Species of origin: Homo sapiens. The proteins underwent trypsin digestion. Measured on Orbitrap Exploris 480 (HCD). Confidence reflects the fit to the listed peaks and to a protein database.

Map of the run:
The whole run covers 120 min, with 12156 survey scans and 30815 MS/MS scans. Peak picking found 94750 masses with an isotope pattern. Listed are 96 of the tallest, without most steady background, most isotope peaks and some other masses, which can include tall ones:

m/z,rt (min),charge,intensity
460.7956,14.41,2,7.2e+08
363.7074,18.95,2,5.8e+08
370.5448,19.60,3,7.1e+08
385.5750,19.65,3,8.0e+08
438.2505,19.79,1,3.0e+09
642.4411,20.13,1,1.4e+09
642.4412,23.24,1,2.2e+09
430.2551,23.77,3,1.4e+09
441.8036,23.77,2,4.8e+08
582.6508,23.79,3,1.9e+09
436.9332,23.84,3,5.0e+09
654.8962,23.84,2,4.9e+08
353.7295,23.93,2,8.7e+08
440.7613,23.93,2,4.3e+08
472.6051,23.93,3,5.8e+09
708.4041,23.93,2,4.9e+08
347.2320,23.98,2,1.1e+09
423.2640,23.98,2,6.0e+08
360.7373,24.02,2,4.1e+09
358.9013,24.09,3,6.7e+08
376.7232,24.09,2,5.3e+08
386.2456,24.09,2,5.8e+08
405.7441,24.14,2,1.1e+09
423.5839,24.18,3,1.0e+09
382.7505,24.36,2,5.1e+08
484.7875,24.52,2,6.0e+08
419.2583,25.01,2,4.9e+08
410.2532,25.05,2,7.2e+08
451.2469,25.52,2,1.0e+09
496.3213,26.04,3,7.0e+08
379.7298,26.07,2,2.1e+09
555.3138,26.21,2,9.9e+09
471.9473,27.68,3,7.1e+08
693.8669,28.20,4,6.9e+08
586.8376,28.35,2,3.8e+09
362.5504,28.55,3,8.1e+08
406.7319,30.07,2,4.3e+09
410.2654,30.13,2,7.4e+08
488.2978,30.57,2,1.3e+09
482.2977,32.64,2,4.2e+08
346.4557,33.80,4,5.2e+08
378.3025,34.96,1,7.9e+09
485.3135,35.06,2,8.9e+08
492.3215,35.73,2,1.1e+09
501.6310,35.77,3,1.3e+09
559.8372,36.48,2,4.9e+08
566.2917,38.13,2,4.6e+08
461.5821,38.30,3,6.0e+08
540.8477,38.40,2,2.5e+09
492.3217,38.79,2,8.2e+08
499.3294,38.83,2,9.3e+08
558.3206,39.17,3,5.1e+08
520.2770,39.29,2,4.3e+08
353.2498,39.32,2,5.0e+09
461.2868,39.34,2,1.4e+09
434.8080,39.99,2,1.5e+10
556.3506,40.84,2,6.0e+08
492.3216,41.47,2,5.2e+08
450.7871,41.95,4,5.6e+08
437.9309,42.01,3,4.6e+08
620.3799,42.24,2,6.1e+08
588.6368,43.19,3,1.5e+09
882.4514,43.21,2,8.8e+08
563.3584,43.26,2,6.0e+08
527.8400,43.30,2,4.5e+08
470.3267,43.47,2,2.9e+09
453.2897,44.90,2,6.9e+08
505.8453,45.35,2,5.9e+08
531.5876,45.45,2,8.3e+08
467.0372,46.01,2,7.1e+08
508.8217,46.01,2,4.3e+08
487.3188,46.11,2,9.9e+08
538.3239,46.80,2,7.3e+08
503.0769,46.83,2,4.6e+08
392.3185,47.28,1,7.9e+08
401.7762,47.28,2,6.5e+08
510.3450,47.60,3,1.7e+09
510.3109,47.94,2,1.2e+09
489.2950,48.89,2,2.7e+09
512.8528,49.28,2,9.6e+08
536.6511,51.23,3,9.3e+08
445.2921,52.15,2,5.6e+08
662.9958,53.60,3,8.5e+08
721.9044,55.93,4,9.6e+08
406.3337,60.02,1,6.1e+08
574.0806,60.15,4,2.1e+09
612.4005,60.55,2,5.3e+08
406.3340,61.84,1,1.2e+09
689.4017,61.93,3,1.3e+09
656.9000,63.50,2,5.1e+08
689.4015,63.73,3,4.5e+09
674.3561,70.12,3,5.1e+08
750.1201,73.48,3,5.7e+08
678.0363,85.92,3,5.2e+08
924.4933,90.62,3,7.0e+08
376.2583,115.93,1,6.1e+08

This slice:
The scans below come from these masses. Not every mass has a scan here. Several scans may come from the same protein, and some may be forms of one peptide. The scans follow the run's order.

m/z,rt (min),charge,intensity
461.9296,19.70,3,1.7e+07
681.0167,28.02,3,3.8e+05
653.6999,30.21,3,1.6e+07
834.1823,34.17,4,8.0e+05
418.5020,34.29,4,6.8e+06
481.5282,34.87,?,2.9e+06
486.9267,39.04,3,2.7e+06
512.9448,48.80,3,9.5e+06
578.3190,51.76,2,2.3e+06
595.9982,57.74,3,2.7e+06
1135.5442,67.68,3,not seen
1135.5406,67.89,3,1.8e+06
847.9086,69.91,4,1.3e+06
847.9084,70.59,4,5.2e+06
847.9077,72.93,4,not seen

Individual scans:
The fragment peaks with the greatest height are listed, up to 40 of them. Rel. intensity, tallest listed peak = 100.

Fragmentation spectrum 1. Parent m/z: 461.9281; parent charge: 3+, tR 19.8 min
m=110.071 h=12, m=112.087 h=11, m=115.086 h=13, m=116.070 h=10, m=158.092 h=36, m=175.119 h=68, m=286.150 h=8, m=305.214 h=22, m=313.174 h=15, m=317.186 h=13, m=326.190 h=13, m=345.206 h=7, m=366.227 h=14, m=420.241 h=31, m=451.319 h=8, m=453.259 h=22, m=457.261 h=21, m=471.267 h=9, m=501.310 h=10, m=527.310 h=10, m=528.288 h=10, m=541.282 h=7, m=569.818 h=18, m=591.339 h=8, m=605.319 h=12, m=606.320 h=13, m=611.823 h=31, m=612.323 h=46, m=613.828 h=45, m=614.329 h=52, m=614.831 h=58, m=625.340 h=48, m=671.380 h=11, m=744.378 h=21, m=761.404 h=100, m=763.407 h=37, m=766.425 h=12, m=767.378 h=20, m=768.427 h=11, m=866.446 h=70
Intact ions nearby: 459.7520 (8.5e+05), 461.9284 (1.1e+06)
Peak annotations:
175.12 → y1 +R
471.27 → y5
528.29 → y6 +G
625.34 → y7 +P
313.17 → y7++
866.45 → y10 +P[+15.9949]GA
457.26 → b7++
569.82 → b10++ +PAG
158.09 → y1-NH3
286.15 → y3-NH3
501.31 → b2-NH3
671.38 → b4-NH3
420.24 → b6-NH3++
112.09 → imm(R-NH3)
305.21 → tag ion
Best match: [+304.2071]-GRP[+15.9949]GAPGPAGAR
Confidence: 0.70
Not ruled out: something else (0.30)
Protein: Collagen alpha-1(I) chain (COL1A1, P02452), if the peptide is right

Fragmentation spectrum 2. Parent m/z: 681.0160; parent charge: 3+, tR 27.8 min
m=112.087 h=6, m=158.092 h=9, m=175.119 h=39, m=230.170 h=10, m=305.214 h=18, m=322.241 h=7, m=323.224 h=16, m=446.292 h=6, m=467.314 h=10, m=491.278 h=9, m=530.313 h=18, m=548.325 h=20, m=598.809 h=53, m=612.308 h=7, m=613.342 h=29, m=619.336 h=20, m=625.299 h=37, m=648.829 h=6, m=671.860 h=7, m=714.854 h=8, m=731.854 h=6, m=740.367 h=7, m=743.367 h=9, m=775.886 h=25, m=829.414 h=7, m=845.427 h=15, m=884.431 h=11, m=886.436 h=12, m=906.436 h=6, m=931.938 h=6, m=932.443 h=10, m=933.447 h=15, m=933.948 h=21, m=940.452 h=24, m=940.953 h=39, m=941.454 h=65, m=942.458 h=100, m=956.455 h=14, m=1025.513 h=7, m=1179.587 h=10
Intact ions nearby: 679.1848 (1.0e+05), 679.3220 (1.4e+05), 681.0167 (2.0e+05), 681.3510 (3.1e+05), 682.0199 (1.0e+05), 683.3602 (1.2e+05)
Peak annotations:
175.12 → y1 +R
613.34 → y6
829.41 → y8 +SE
886.44 → y9 +G
598.81 → y12++ +GPR
740.37 → y15++ +GPQ[+0.9840]
775.89 → y16++ +A
491.28 → b2 +[+304.2071]-GE
619.34 → b4 +AG
845.43 → b6 +PQ[+0.9840]
714.85 → b12++
743.37 → b13++ +G
884.43 → b16++ +PQG
158.09 → y1-NH3
1025.51 → y10-NH3
1179.59 → y12-NH3
731.85 → y15-NH3++
112.09 → imm(R-NH3)
305.21 → tag ion
Best match: [+304.2071]-GEAGPQ[+0.9840]GPRGSEGPQGVR
Confidence: 0.98
Not ruled out: none
Protein: Collagen alpha-1(I) chain (COL1A1, P02452)

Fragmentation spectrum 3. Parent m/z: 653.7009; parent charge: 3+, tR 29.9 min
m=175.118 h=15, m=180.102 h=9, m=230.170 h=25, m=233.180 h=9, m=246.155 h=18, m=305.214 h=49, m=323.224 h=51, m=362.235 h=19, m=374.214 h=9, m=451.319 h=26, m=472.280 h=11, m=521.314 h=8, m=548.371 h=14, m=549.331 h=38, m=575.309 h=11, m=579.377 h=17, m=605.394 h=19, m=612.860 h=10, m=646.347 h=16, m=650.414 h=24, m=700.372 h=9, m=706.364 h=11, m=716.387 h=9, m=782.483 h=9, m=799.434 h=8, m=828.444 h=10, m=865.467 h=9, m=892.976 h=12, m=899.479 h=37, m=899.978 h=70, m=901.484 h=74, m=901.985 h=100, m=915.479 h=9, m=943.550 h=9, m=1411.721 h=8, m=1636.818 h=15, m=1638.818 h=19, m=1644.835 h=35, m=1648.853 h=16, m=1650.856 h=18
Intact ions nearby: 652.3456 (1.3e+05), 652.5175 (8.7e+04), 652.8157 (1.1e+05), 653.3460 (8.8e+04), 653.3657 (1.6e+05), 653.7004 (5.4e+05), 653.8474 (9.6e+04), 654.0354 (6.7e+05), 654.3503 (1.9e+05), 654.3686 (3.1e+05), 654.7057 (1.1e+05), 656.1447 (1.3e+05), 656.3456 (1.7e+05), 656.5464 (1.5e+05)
Peak annotations:
451.32 → y1 +K[+304.2071]
548.37 → y2 +P
605.39 → y3 +G
943.55 → y7
472.28 → y7++
799.43 → y14++
362.24 → b1 +[+304.2071]-G
716.39 → b5
1411.72 → b13
706.36 → b13++
305.21 → tag ion
Best match: [+304.2071]-GPAGERGSP[+15.9949]GPAGPK[+304.2071]
Confidence: 0.35
Not ruled out: something else (0.65)
Protein: Collagen alpha-1(I) chain (COL1A1, P02452), if the peptide is right

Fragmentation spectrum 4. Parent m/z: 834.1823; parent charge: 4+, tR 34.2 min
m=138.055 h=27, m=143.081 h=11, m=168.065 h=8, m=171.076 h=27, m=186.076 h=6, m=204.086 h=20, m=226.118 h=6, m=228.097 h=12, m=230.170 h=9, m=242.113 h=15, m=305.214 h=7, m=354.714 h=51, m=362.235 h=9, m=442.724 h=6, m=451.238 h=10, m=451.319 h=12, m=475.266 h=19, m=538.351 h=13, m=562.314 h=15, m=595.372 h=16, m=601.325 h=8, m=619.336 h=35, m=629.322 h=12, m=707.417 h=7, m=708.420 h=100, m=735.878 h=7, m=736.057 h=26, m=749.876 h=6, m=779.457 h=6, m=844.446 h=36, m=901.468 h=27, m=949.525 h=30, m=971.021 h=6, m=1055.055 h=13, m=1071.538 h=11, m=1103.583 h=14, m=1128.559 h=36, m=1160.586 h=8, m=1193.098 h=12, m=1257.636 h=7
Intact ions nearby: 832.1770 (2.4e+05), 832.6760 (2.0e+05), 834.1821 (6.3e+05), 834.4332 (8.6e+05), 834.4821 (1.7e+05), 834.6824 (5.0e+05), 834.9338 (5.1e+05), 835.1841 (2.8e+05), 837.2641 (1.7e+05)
Peak annotations:
451.32 → y1 +K[+304.2071]
538.35 → y2 +S
595.37 → y3 +G
708.42 → y4 +P[+15.9949]
354.71 → y4++
779.46 → y5 +A
949.53 → y7 +P[+15.9949]G
475.27 → y7++
1055.06 → y16++
1103.58 → y17++ +P
736.06 → y17+++
362.24 → b1 +[+304.2071]-G
562.31 → b3 +P[+15.9949]S
619.34 → b4 +G
844.45 → b6 +PQ
901.47 → b7 +G
1071.54 → b9 +P[+15.9949]G
1128.56 → b10 +G
971.02 → b15++
1193.10 → b20++
601.33 → b4-H2O
143.08 → internal GP[+15.9949]-CO
171.08 → internal GP[+15.9949]
226.12 → internal PQ
228.10 → internal GP[+15.9949]G
242.11 → internal SGP
305.21 → tag ion
Best match: [+304.2071]-GP[+15.9949]SGPQGP[+15.9949]GGPP[+15.9949]GP[+15.9949]K[+304.2071]GNSGEP[+15.9949]GAP[+15.9949]GSK[+304.2071]
Confidence: 0.65
Not ruled out: [+304.2071]-GP[+15.9949]SGPQGP[+15.9949]GGP[+15.9949]P[+15.9949]GPK[+304.2071]GNSGEP[+15.9949]GAP[+15.9949]GSK[+304.2071] (0.05); something else (0.30)
Protein: Collagen alpha-1(I) chain (COL1A1, P02452), if the peptide is right

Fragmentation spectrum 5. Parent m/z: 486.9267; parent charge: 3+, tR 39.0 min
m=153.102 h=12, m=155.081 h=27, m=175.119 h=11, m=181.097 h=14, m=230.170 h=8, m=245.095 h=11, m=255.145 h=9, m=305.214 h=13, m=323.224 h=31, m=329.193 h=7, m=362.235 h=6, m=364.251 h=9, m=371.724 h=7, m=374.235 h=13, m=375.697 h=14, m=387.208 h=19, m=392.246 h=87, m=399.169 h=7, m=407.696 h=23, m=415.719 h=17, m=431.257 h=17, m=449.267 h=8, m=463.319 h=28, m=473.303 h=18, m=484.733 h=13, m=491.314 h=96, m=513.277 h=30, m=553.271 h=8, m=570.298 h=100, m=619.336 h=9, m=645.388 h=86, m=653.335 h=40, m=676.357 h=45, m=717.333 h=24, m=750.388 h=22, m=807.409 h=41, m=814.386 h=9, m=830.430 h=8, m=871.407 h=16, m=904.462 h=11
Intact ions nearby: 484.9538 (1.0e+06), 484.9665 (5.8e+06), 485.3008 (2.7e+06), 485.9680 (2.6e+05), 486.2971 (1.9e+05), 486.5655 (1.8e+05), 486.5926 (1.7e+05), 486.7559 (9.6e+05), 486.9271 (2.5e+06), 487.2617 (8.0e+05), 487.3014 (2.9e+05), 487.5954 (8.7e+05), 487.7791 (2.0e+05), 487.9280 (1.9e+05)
Peak annotations:
175.12 → y1 +R
329.19 → y3 +GP
513.28 → y5 +PS
570.30 → y6 +G
717.33 → y7 +M[+15.9949]
814.39 → y8 +P
407.70 → y8++
871.41 → y9 +G
484.73 → y10++ +P
392.25 → b1 +[+304.2071]-S
491.31 → b2 +V
645.39 → b4 +PG
255.15 → y2-NH3
553.27 → y6-NH3
653.34 → y7-CH4SO
750.39 → y8-CH4SO
375.70 → y8-CH4SO++
807.41 → y9-CH4SO
904.46 → y10-CH4SO
473.30 → b2-H2O
364.25 → a1
463.32 → a2
155.08 → internal PG
245.10 → internal PM[+15.9949]
399.17 → internal PGPM[+15.9949]
305.21 → tag ion
Best match: [+304.2071]-SVPGPM[+15.9949]GPSGPR
Confidence: 0.98
Not ruled out: none
Protein: Collagen alpha-1(I) chain (COL1A1, P02452)

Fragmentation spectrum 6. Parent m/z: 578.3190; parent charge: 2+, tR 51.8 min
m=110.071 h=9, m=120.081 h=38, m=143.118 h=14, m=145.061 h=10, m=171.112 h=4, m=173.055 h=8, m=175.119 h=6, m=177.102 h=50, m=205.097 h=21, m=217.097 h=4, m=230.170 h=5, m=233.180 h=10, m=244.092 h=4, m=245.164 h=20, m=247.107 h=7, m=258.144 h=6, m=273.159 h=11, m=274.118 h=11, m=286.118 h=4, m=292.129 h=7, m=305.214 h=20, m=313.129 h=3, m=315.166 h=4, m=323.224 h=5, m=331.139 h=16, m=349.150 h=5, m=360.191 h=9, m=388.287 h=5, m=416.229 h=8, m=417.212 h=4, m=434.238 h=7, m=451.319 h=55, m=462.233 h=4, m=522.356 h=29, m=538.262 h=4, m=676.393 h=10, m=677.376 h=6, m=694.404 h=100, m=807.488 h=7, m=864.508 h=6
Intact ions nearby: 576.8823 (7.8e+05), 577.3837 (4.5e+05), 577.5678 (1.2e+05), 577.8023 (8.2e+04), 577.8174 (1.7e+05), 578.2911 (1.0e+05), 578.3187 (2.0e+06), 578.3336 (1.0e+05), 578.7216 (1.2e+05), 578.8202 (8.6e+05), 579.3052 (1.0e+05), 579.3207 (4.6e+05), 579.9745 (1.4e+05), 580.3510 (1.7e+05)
Peak annotations:
451.32 → y1 +K[+304.2071]
522.36 → y2 +A
694.40 → y4 +DG
807.49 → y5 +L
864.51 → y6 +G
205.10 → b2 +GF
292.13 → b3 +S
349.15 → b4 +G
462.23 → b5 +L
676.39 → y4-H2O
677.38 → y4-NH3
274.12 → b3-H2O
331.14 → b4-H2O
177.10 → a2
434.24 → a5
143.12 → internal GL-CO
145.06 → internal SG
171.11 → internal GL
173.06 → internal DG
244.09 → internal DGA
258.14 → internal SGL
120.08 → imm(F)
305.21 → tag ion
Best match: GFSGLDGAK[+304.2071]
Confidence: 0.99
Not ruled out: none
Protein: Collagen alpha-1(I) chain (COL1A1, P02452)

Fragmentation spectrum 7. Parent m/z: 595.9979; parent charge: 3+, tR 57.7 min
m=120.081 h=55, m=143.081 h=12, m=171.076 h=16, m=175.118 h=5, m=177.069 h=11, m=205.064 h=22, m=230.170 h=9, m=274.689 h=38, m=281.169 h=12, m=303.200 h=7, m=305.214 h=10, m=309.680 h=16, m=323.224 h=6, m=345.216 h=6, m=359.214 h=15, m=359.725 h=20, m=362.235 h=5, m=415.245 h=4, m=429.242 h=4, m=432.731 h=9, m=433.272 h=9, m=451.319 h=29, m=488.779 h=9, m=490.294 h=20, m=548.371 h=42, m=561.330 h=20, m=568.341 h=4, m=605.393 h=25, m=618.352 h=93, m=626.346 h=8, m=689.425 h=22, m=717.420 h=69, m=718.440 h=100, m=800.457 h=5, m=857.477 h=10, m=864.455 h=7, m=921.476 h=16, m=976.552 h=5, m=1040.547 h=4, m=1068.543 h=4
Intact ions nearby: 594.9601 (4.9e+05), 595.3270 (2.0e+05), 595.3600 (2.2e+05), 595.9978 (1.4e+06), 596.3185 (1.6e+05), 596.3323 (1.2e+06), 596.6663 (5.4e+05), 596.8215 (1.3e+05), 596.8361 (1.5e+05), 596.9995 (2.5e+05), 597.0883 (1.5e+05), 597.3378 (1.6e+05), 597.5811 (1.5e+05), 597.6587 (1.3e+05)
Peak annotations:
451.32 → y1 +K[+304.2071]
548.37 → y2 +P
274.69 → y2++
605.39 → y3 +G
303.20 → y3++
718.44 → y4 +P[+15.9949]
359.73 → y4++
362.24 → b1 +[+304.2071]-G
490.29 → b2 +Q
561.33 → b3 +A
618.35 → b4 +G
717.42 → b5 +V
864.46 → b6 +M[+15.9949]
921.48 → b7 +G
1068.54 → b8 +F
800.46 → b6-CH4SO
857.48 → b7-CH4SO
689.43 → a5
1040.55 → a8
143.08 → internal P[+15.9949]G-CO
171.08 → internal P[+15.9949]G
177.07 → internal M[+15.9949]G-CO
205.06 → internal M[+15.9949]G
120.08 → imm(F)
305.21 → tag ion
Best match: [+304.2071]-GQAGVM[+15.9949]GFP[+15.9949]GPK[+304.2071]
Confidence: 0.90
Not ruled out: none
Protein: Collagen alpha-1(I) chain (COL1A1, P02452)

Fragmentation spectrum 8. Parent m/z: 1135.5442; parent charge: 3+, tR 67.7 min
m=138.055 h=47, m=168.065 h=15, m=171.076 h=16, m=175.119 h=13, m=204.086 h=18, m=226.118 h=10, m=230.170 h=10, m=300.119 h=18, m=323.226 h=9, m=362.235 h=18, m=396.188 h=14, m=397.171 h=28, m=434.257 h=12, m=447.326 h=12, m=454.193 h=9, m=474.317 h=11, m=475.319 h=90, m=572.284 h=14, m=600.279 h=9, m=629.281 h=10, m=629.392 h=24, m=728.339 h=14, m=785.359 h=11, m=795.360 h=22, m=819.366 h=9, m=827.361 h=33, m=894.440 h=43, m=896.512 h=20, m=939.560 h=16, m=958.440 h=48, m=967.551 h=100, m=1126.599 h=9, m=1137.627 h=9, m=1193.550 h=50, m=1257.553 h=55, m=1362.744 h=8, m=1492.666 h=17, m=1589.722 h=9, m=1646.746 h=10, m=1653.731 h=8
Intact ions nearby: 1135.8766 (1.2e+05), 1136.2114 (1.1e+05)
Peak annotations:
175.12 → y1 +R
958.44 → y10
1257.55 → y13 +P[+15.9949]GE
629.28 → y13++
827.36 → y17++
362.24 → b1 +[+304.2071]-G
475.32 → b2 +L
629.39 → b4 +PG
896.51 → b7 +PP[+15.9949]G
967.55 → b8 +A
1137.63 → b10 +P[+15.9949]G
1362.74 → b12 +PQ
894.44 → y10-CH4SO
1193.55 → y13-CH4SO
1492.67 → y16-CH4SO
1589.72 → y17-CH4SO
795.36 → y17-CH4SO++
1646.75 → y18-CH4SO
447.33 → a2
939.56 → a8
171.08 → internal P[+15.9949]G
226.12 → internal PQ
300.12 → internal P[+15.9949]GE
396.19 → internal P[+15.9949]GPQ
397.17 → internal PP[+15.9949]GE
600.28 → internal P[+15.9949]GPQGF
Best match: [+304.2071]-GLPGPP[+15.9949]GAP[+15.9949]GPQGFQGPP[+15.9949]GEP[+15.9949]GEP[+15.9949]GASGPM[+15.9949]GPR
Confidence: 0.35
Not ruled out: something else (0.65)
Protein: Collagen alpha-1(I) chain (COL1A1, P02452), if the peptide is right

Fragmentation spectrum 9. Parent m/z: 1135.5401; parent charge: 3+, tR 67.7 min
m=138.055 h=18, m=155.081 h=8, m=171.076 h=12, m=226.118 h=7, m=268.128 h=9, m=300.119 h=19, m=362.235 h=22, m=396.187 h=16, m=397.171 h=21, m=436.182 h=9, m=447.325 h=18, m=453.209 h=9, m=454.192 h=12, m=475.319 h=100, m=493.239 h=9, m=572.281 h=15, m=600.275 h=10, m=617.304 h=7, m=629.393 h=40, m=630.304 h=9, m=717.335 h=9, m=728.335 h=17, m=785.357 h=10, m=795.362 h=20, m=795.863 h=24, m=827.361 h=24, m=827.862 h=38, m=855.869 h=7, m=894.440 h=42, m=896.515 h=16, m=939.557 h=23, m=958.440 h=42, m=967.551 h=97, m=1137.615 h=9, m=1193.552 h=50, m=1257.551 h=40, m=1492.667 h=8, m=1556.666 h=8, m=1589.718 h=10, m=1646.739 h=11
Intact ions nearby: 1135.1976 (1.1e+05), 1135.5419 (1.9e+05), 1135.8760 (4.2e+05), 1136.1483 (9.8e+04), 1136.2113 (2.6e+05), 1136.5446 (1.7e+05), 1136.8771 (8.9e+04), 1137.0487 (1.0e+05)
Peak annotations:
630.30 → y6
717.34 → y7 +S
958.44 → y10 +P[+15.9949]GA
1257.55 → y13 +P[+15.9949]GE
1556.67 → y16 +P[+15.9949]GE
827.36 → y17++ +P
855.87 → y18++ +G
362.24 → b1 +[+304.2071]-G
475.32 → b2 +L
629.39 → b4 +PG
896.52 → b7 +PP[+15.9949]G
967.55 → b8 +A
1137.62 → b10 +P[+15.9949]G
894.44 → y10-CH4SO
1193.55 → y13-CH4SO
1492.67 → y16-CH4SO
1589.72 → y17-CH4SO
795.36 → y17-CH4SO++
1646.74 → y18-CH4SO
447.33 → a2
939.56 → a8
155.08 → internal PG
171.08 → internal P[+15.9949]G
226.12 → internal PQ
268.13 → internal GPP[+15.9949]
300.12 → internal P[+15.9949]GE
396.19 → internal P[+15.9949]GPQ
397.17 → internal PP[+15.9949]GE
453.21 → internal P[+15.9949]GPQG
493.24 → internal PGPP[+15.9949]GA
600.28 → internal P[+15.9949]GPQGF
795.86 → y17-CH4SO++ isotope
827.86 → y17++ isotope
Best match: [+304.2071]-GLPGPP[+15.9949]GAP[+15.9949]GPQGFQGPP[+15.9949]GEP[+15.9949]GEP[+15.9949]GASGPM[+15.9949]GPR
Confidence: 0.25
Not ruled out: [+304.2071]-GLPGPP[+15.9949]GAP[+15.9949]GPQGFQGPP[+15.9949]GEP[+15.9949]GEP[+15.9949]GASGP[+15.9949]MGPR (0.05); [+304.2071]-GLPGPP[+15.9949]GAP[+15.9949]GPQGFQGPP[+15.9949]GEP[+15.9949]GEP[+15.9949]GASGPMGP[+15.9949]R (0.05); something else (0.65)
Protein: Collagen alpha-1(I) chain (COL1A1, P02452), if the peptide is right

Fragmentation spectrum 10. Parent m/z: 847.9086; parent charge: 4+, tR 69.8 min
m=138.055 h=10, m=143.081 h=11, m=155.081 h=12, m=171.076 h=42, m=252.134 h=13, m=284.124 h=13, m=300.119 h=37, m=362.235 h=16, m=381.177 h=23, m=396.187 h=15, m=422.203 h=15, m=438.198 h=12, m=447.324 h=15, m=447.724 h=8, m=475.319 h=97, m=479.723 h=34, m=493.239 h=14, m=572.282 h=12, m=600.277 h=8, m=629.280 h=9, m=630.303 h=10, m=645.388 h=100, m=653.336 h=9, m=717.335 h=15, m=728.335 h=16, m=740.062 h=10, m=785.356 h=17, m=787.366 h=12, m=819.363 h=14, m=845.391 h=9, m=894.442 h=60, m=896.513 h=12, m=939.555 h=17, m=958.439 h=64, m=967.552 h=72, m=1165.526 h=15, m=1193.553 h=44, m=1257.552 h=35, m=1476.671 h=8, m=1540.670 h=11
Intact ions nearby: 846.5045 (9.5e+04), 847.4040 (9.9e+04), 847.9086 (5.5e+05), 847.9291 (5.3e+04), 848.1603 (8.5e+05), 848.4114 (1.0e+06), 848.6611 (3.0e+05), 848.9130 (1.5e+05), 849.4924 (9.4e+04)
Peak annotations:
630.30 → y6
717.34 → y7 +S
845.39 → y9 +GA
958.44 → y10 +P[+15.9949]
479.72 → y10++
1257.55 → y13 +P[+15.9949]GE
629.28 → y13++
1540.67 → y16 +PGE
819.36 → y17++ +P
362.24 → b1 +[+304.2071]-G
475.32 → b2 +L
645.39 → b4 +P[+15.9949]G
896.51 → b7 +PPG
967.55 → b8 +A
653.34 → y7-CH4SO
894.44 → y10-CH4SO
447.72 → y10-CH4SO++
1193.55 → y13-CH4SO
1476.67 → y16-CH4SO
787.37 → y17-CH4SO++
447.32 → a2
939.56 → a8
143.08 → internal P[+15.9949]G-CO
155.08 → internal GP
171.08 → internal P[+15.9949]G
252.13 → internal GPP
284.12 → internal PGE
300.12 → internal GEP[+15.9949]
381.18 → internal PPGE
396.19 → internal P[+15.9949]GPQ
422.20 → internal P[+15.9949]GPPG
493.24 → internal P[+15.9949]GPPGA
600.28 → internal P[+15.9949]GPQGF
Best match: [+304.2071]-GLP[+15.9949]GPPGAP[+15.9949]GPQGFQGPPGEP[+15.9949]GEP[+15.9949]GASGPM[+15.9949]GPR
Confidence: 0.25
Not ruled out: something else (0.75)
Protein: Collagen alpha-1(I) chain (COL1A1, P02452), if the peptide is right

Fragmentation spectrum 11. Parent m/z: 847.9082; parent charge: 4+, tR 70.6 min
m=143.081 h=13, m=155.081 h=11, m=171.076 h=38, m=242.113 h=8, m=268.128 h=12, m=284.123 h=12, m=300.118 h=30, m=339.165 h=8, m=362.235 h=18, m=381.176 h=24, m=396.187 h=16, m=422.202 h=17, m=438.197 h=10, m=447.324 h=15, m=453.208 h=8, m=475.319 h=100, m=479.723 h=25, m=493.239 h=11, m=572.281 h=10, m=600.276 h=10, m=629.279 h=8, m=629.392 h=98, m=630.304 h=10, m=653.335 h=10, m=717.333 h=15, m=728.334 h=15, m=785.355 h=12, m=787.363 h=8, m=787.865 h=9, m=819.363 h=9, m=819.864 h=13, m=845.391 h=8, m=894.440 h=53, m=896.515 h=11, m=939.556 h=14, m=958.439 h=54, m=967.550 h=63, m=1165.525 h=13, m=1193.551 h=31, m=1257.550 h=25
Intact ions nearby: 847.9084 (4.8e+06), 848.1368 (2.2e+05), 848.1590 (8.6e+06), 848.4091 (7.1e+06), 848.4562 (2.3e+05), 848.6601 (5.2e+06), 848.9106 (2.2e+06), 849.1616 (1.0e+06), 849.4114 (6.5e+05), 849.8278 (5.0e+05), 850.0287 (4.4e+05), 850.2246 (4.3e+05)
Peak annotations: none
Best match: none found

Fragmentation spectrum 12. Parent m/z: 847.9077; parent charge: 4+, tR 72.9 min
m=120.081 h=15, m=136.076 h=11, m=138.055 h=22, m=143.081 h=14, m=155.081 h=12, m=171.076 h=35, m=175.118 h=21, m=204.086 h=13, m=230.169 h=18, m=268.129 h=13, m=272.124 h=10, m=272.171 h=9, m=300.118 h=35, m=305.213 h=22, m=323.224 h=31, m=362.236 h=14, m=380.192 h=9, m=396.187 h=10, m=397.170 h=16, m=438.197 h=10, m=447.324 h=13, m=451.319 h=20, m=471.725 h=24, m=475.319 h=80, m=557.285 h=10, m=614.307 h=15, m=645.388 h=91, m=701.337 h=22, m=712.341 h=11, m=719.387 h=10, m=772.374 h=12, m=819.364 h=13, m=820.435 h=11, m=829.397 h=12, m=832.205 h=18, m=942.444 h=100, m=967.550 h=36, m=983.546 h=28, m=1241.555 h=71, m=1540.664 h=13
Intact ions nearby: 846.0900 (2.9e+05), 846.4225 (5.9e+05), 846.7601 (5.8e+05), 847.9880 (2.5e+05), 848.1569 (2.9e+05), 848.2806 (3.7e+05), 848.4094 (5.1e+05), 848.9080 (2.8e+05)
Peak annotations:
175.12 → y1 +R
272.17 → y2 +P
557.29 → y5 +PMG
614.31 → y6 +G
701.34 → y7 +S
772.37 → y8 +A
829.40 → y9 +G
942.44 → y10 +P[+15.9949]
471.73 → y10++
1241.56 → y13 +P[+15.9949]GE
1540.66 → y16 +P[+15.9949]GE
819.36 → y17++ +P
362.24 → b1 +[+304.2071]-G
475.32 → b2 +L
645.39 → b4 +P[+15.9949]G
967.55 → b8
447.32 → a2
143.08 → internal P[+15.9949]G-CO
155.08 → internal GP
171.08 → internal P[+15.9949]G
268.13 → internal P[+15.9949]GP
300.12 → internal P[+15.9949]GE
396.19 → internal P[+15.9949]GPQ
397.17 → internal PP[+15.9949]GE
120.08 → imm(F)
305.21 → tag ion
Best match: [+304.2071]-GLP[+15.9949]GPPGAP[+15.9949]GPQGFQGPP[+15.9949]GEP[+15.9949]GEP[+15.9949]GASGPMGPR
Confidence: 0.25
Not ruled out: [+304.2071]-GLP[+15.9949]GPP[+15.9949]GAPGPQGFQGPP[+15.9949]GEP[+15.9949]GEP[+15.9949]GASGPMGPR (0.10); something else (0.65)
Protein: Collagen alpha-1(I) chain (COL1A1, P02452), if the peptide is right

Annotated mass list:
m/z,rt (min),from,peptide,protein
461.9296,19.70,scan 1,[+304.2071]-GRP[+15.9949]GAPGPAGAR (uncertain),"COL1A1, if the peptide is right"
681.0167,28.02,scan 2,[+304.2071]-GEAGPQ[+0.9840]GPRGSEGPQGVR,COL1A1
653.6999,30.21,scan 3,[+304.2071]-GPAGERGSP[+15.9949]GPAGPK[+304.2071] (only a guess),"COL1A1, if the peptide is right"
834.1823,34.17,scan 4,[+304.2071]-GP[+15.9949]SGPQGP[+15.9949]GGPP[+15.9949]GP[+15.9949]K[+304.2071]GNSGEP[+15.9949]GAP[+15.9949]GSK[+304.2071] (uncertain),"COL1A1, if the peptide is right"
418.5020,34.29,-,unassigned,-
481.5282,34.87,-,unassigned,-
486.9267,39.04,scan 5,[+304.2071]-SVPGPM[+15.9949]GPSGPR,COL1A1
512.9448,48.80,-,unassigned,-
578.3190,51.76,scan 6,GFSGLDGAK[+304.2071],COL1A1
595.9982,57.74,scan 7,[+304.2071]-GQAGVM[+15.9949]GFP[+15.9949]GPK[+304.2071],COL1A1
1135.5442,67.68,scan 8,[+304.2071]-GLPGPP[+15.9949]GAP[+15.9949]GPQGFQGPP[+15.9949]GEP[+15.9949]GEP[+15.9949]GASGPM[+15.9949]GPR (only a guess),"COL1A1, if the peptide is right"
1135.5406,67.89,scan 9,[+304.2071]-GLPGPP[+15.9949]GAP[+15.9949]GPQGFQGPP[+15.9949]GEP[+15.9949]GEP[+15.9949]GASGPM[+15.9949]GPR (only a guess),"COL1A1, if the peptide is right"
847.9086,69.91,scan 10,[+304.2071]-GLP[+15.9949]GPPGAP[+15.9949]GPQGFQGPPGEP[+15.9949]GEP[+15.9949]GASGPM[+15.9949]GPR (only a guess),"COL1A1, if the peptide is right"
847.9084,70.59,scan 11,unassigned,-
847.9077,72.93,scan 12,[+304.2071]-GLP[+15.9949]GPPGAP[+15.9949]GPQGFQGPP[+15.9949]GEP[+15.9949]GEP[+15.9949]GASGPMGPR (only a guess),"COL1A1, if the peptide is right"

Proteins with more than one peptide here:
- Scans 2, 5, 6 and 7: 4 peptides of Collagen alpha-1(I) chain (COL1A1, P02452). These scans cover residues 176-187, 269-277, 353-370 and 575-586 of its 1464 residues. Scans 1, 3, 4, 8, 9, 10 and 12 may belong here too.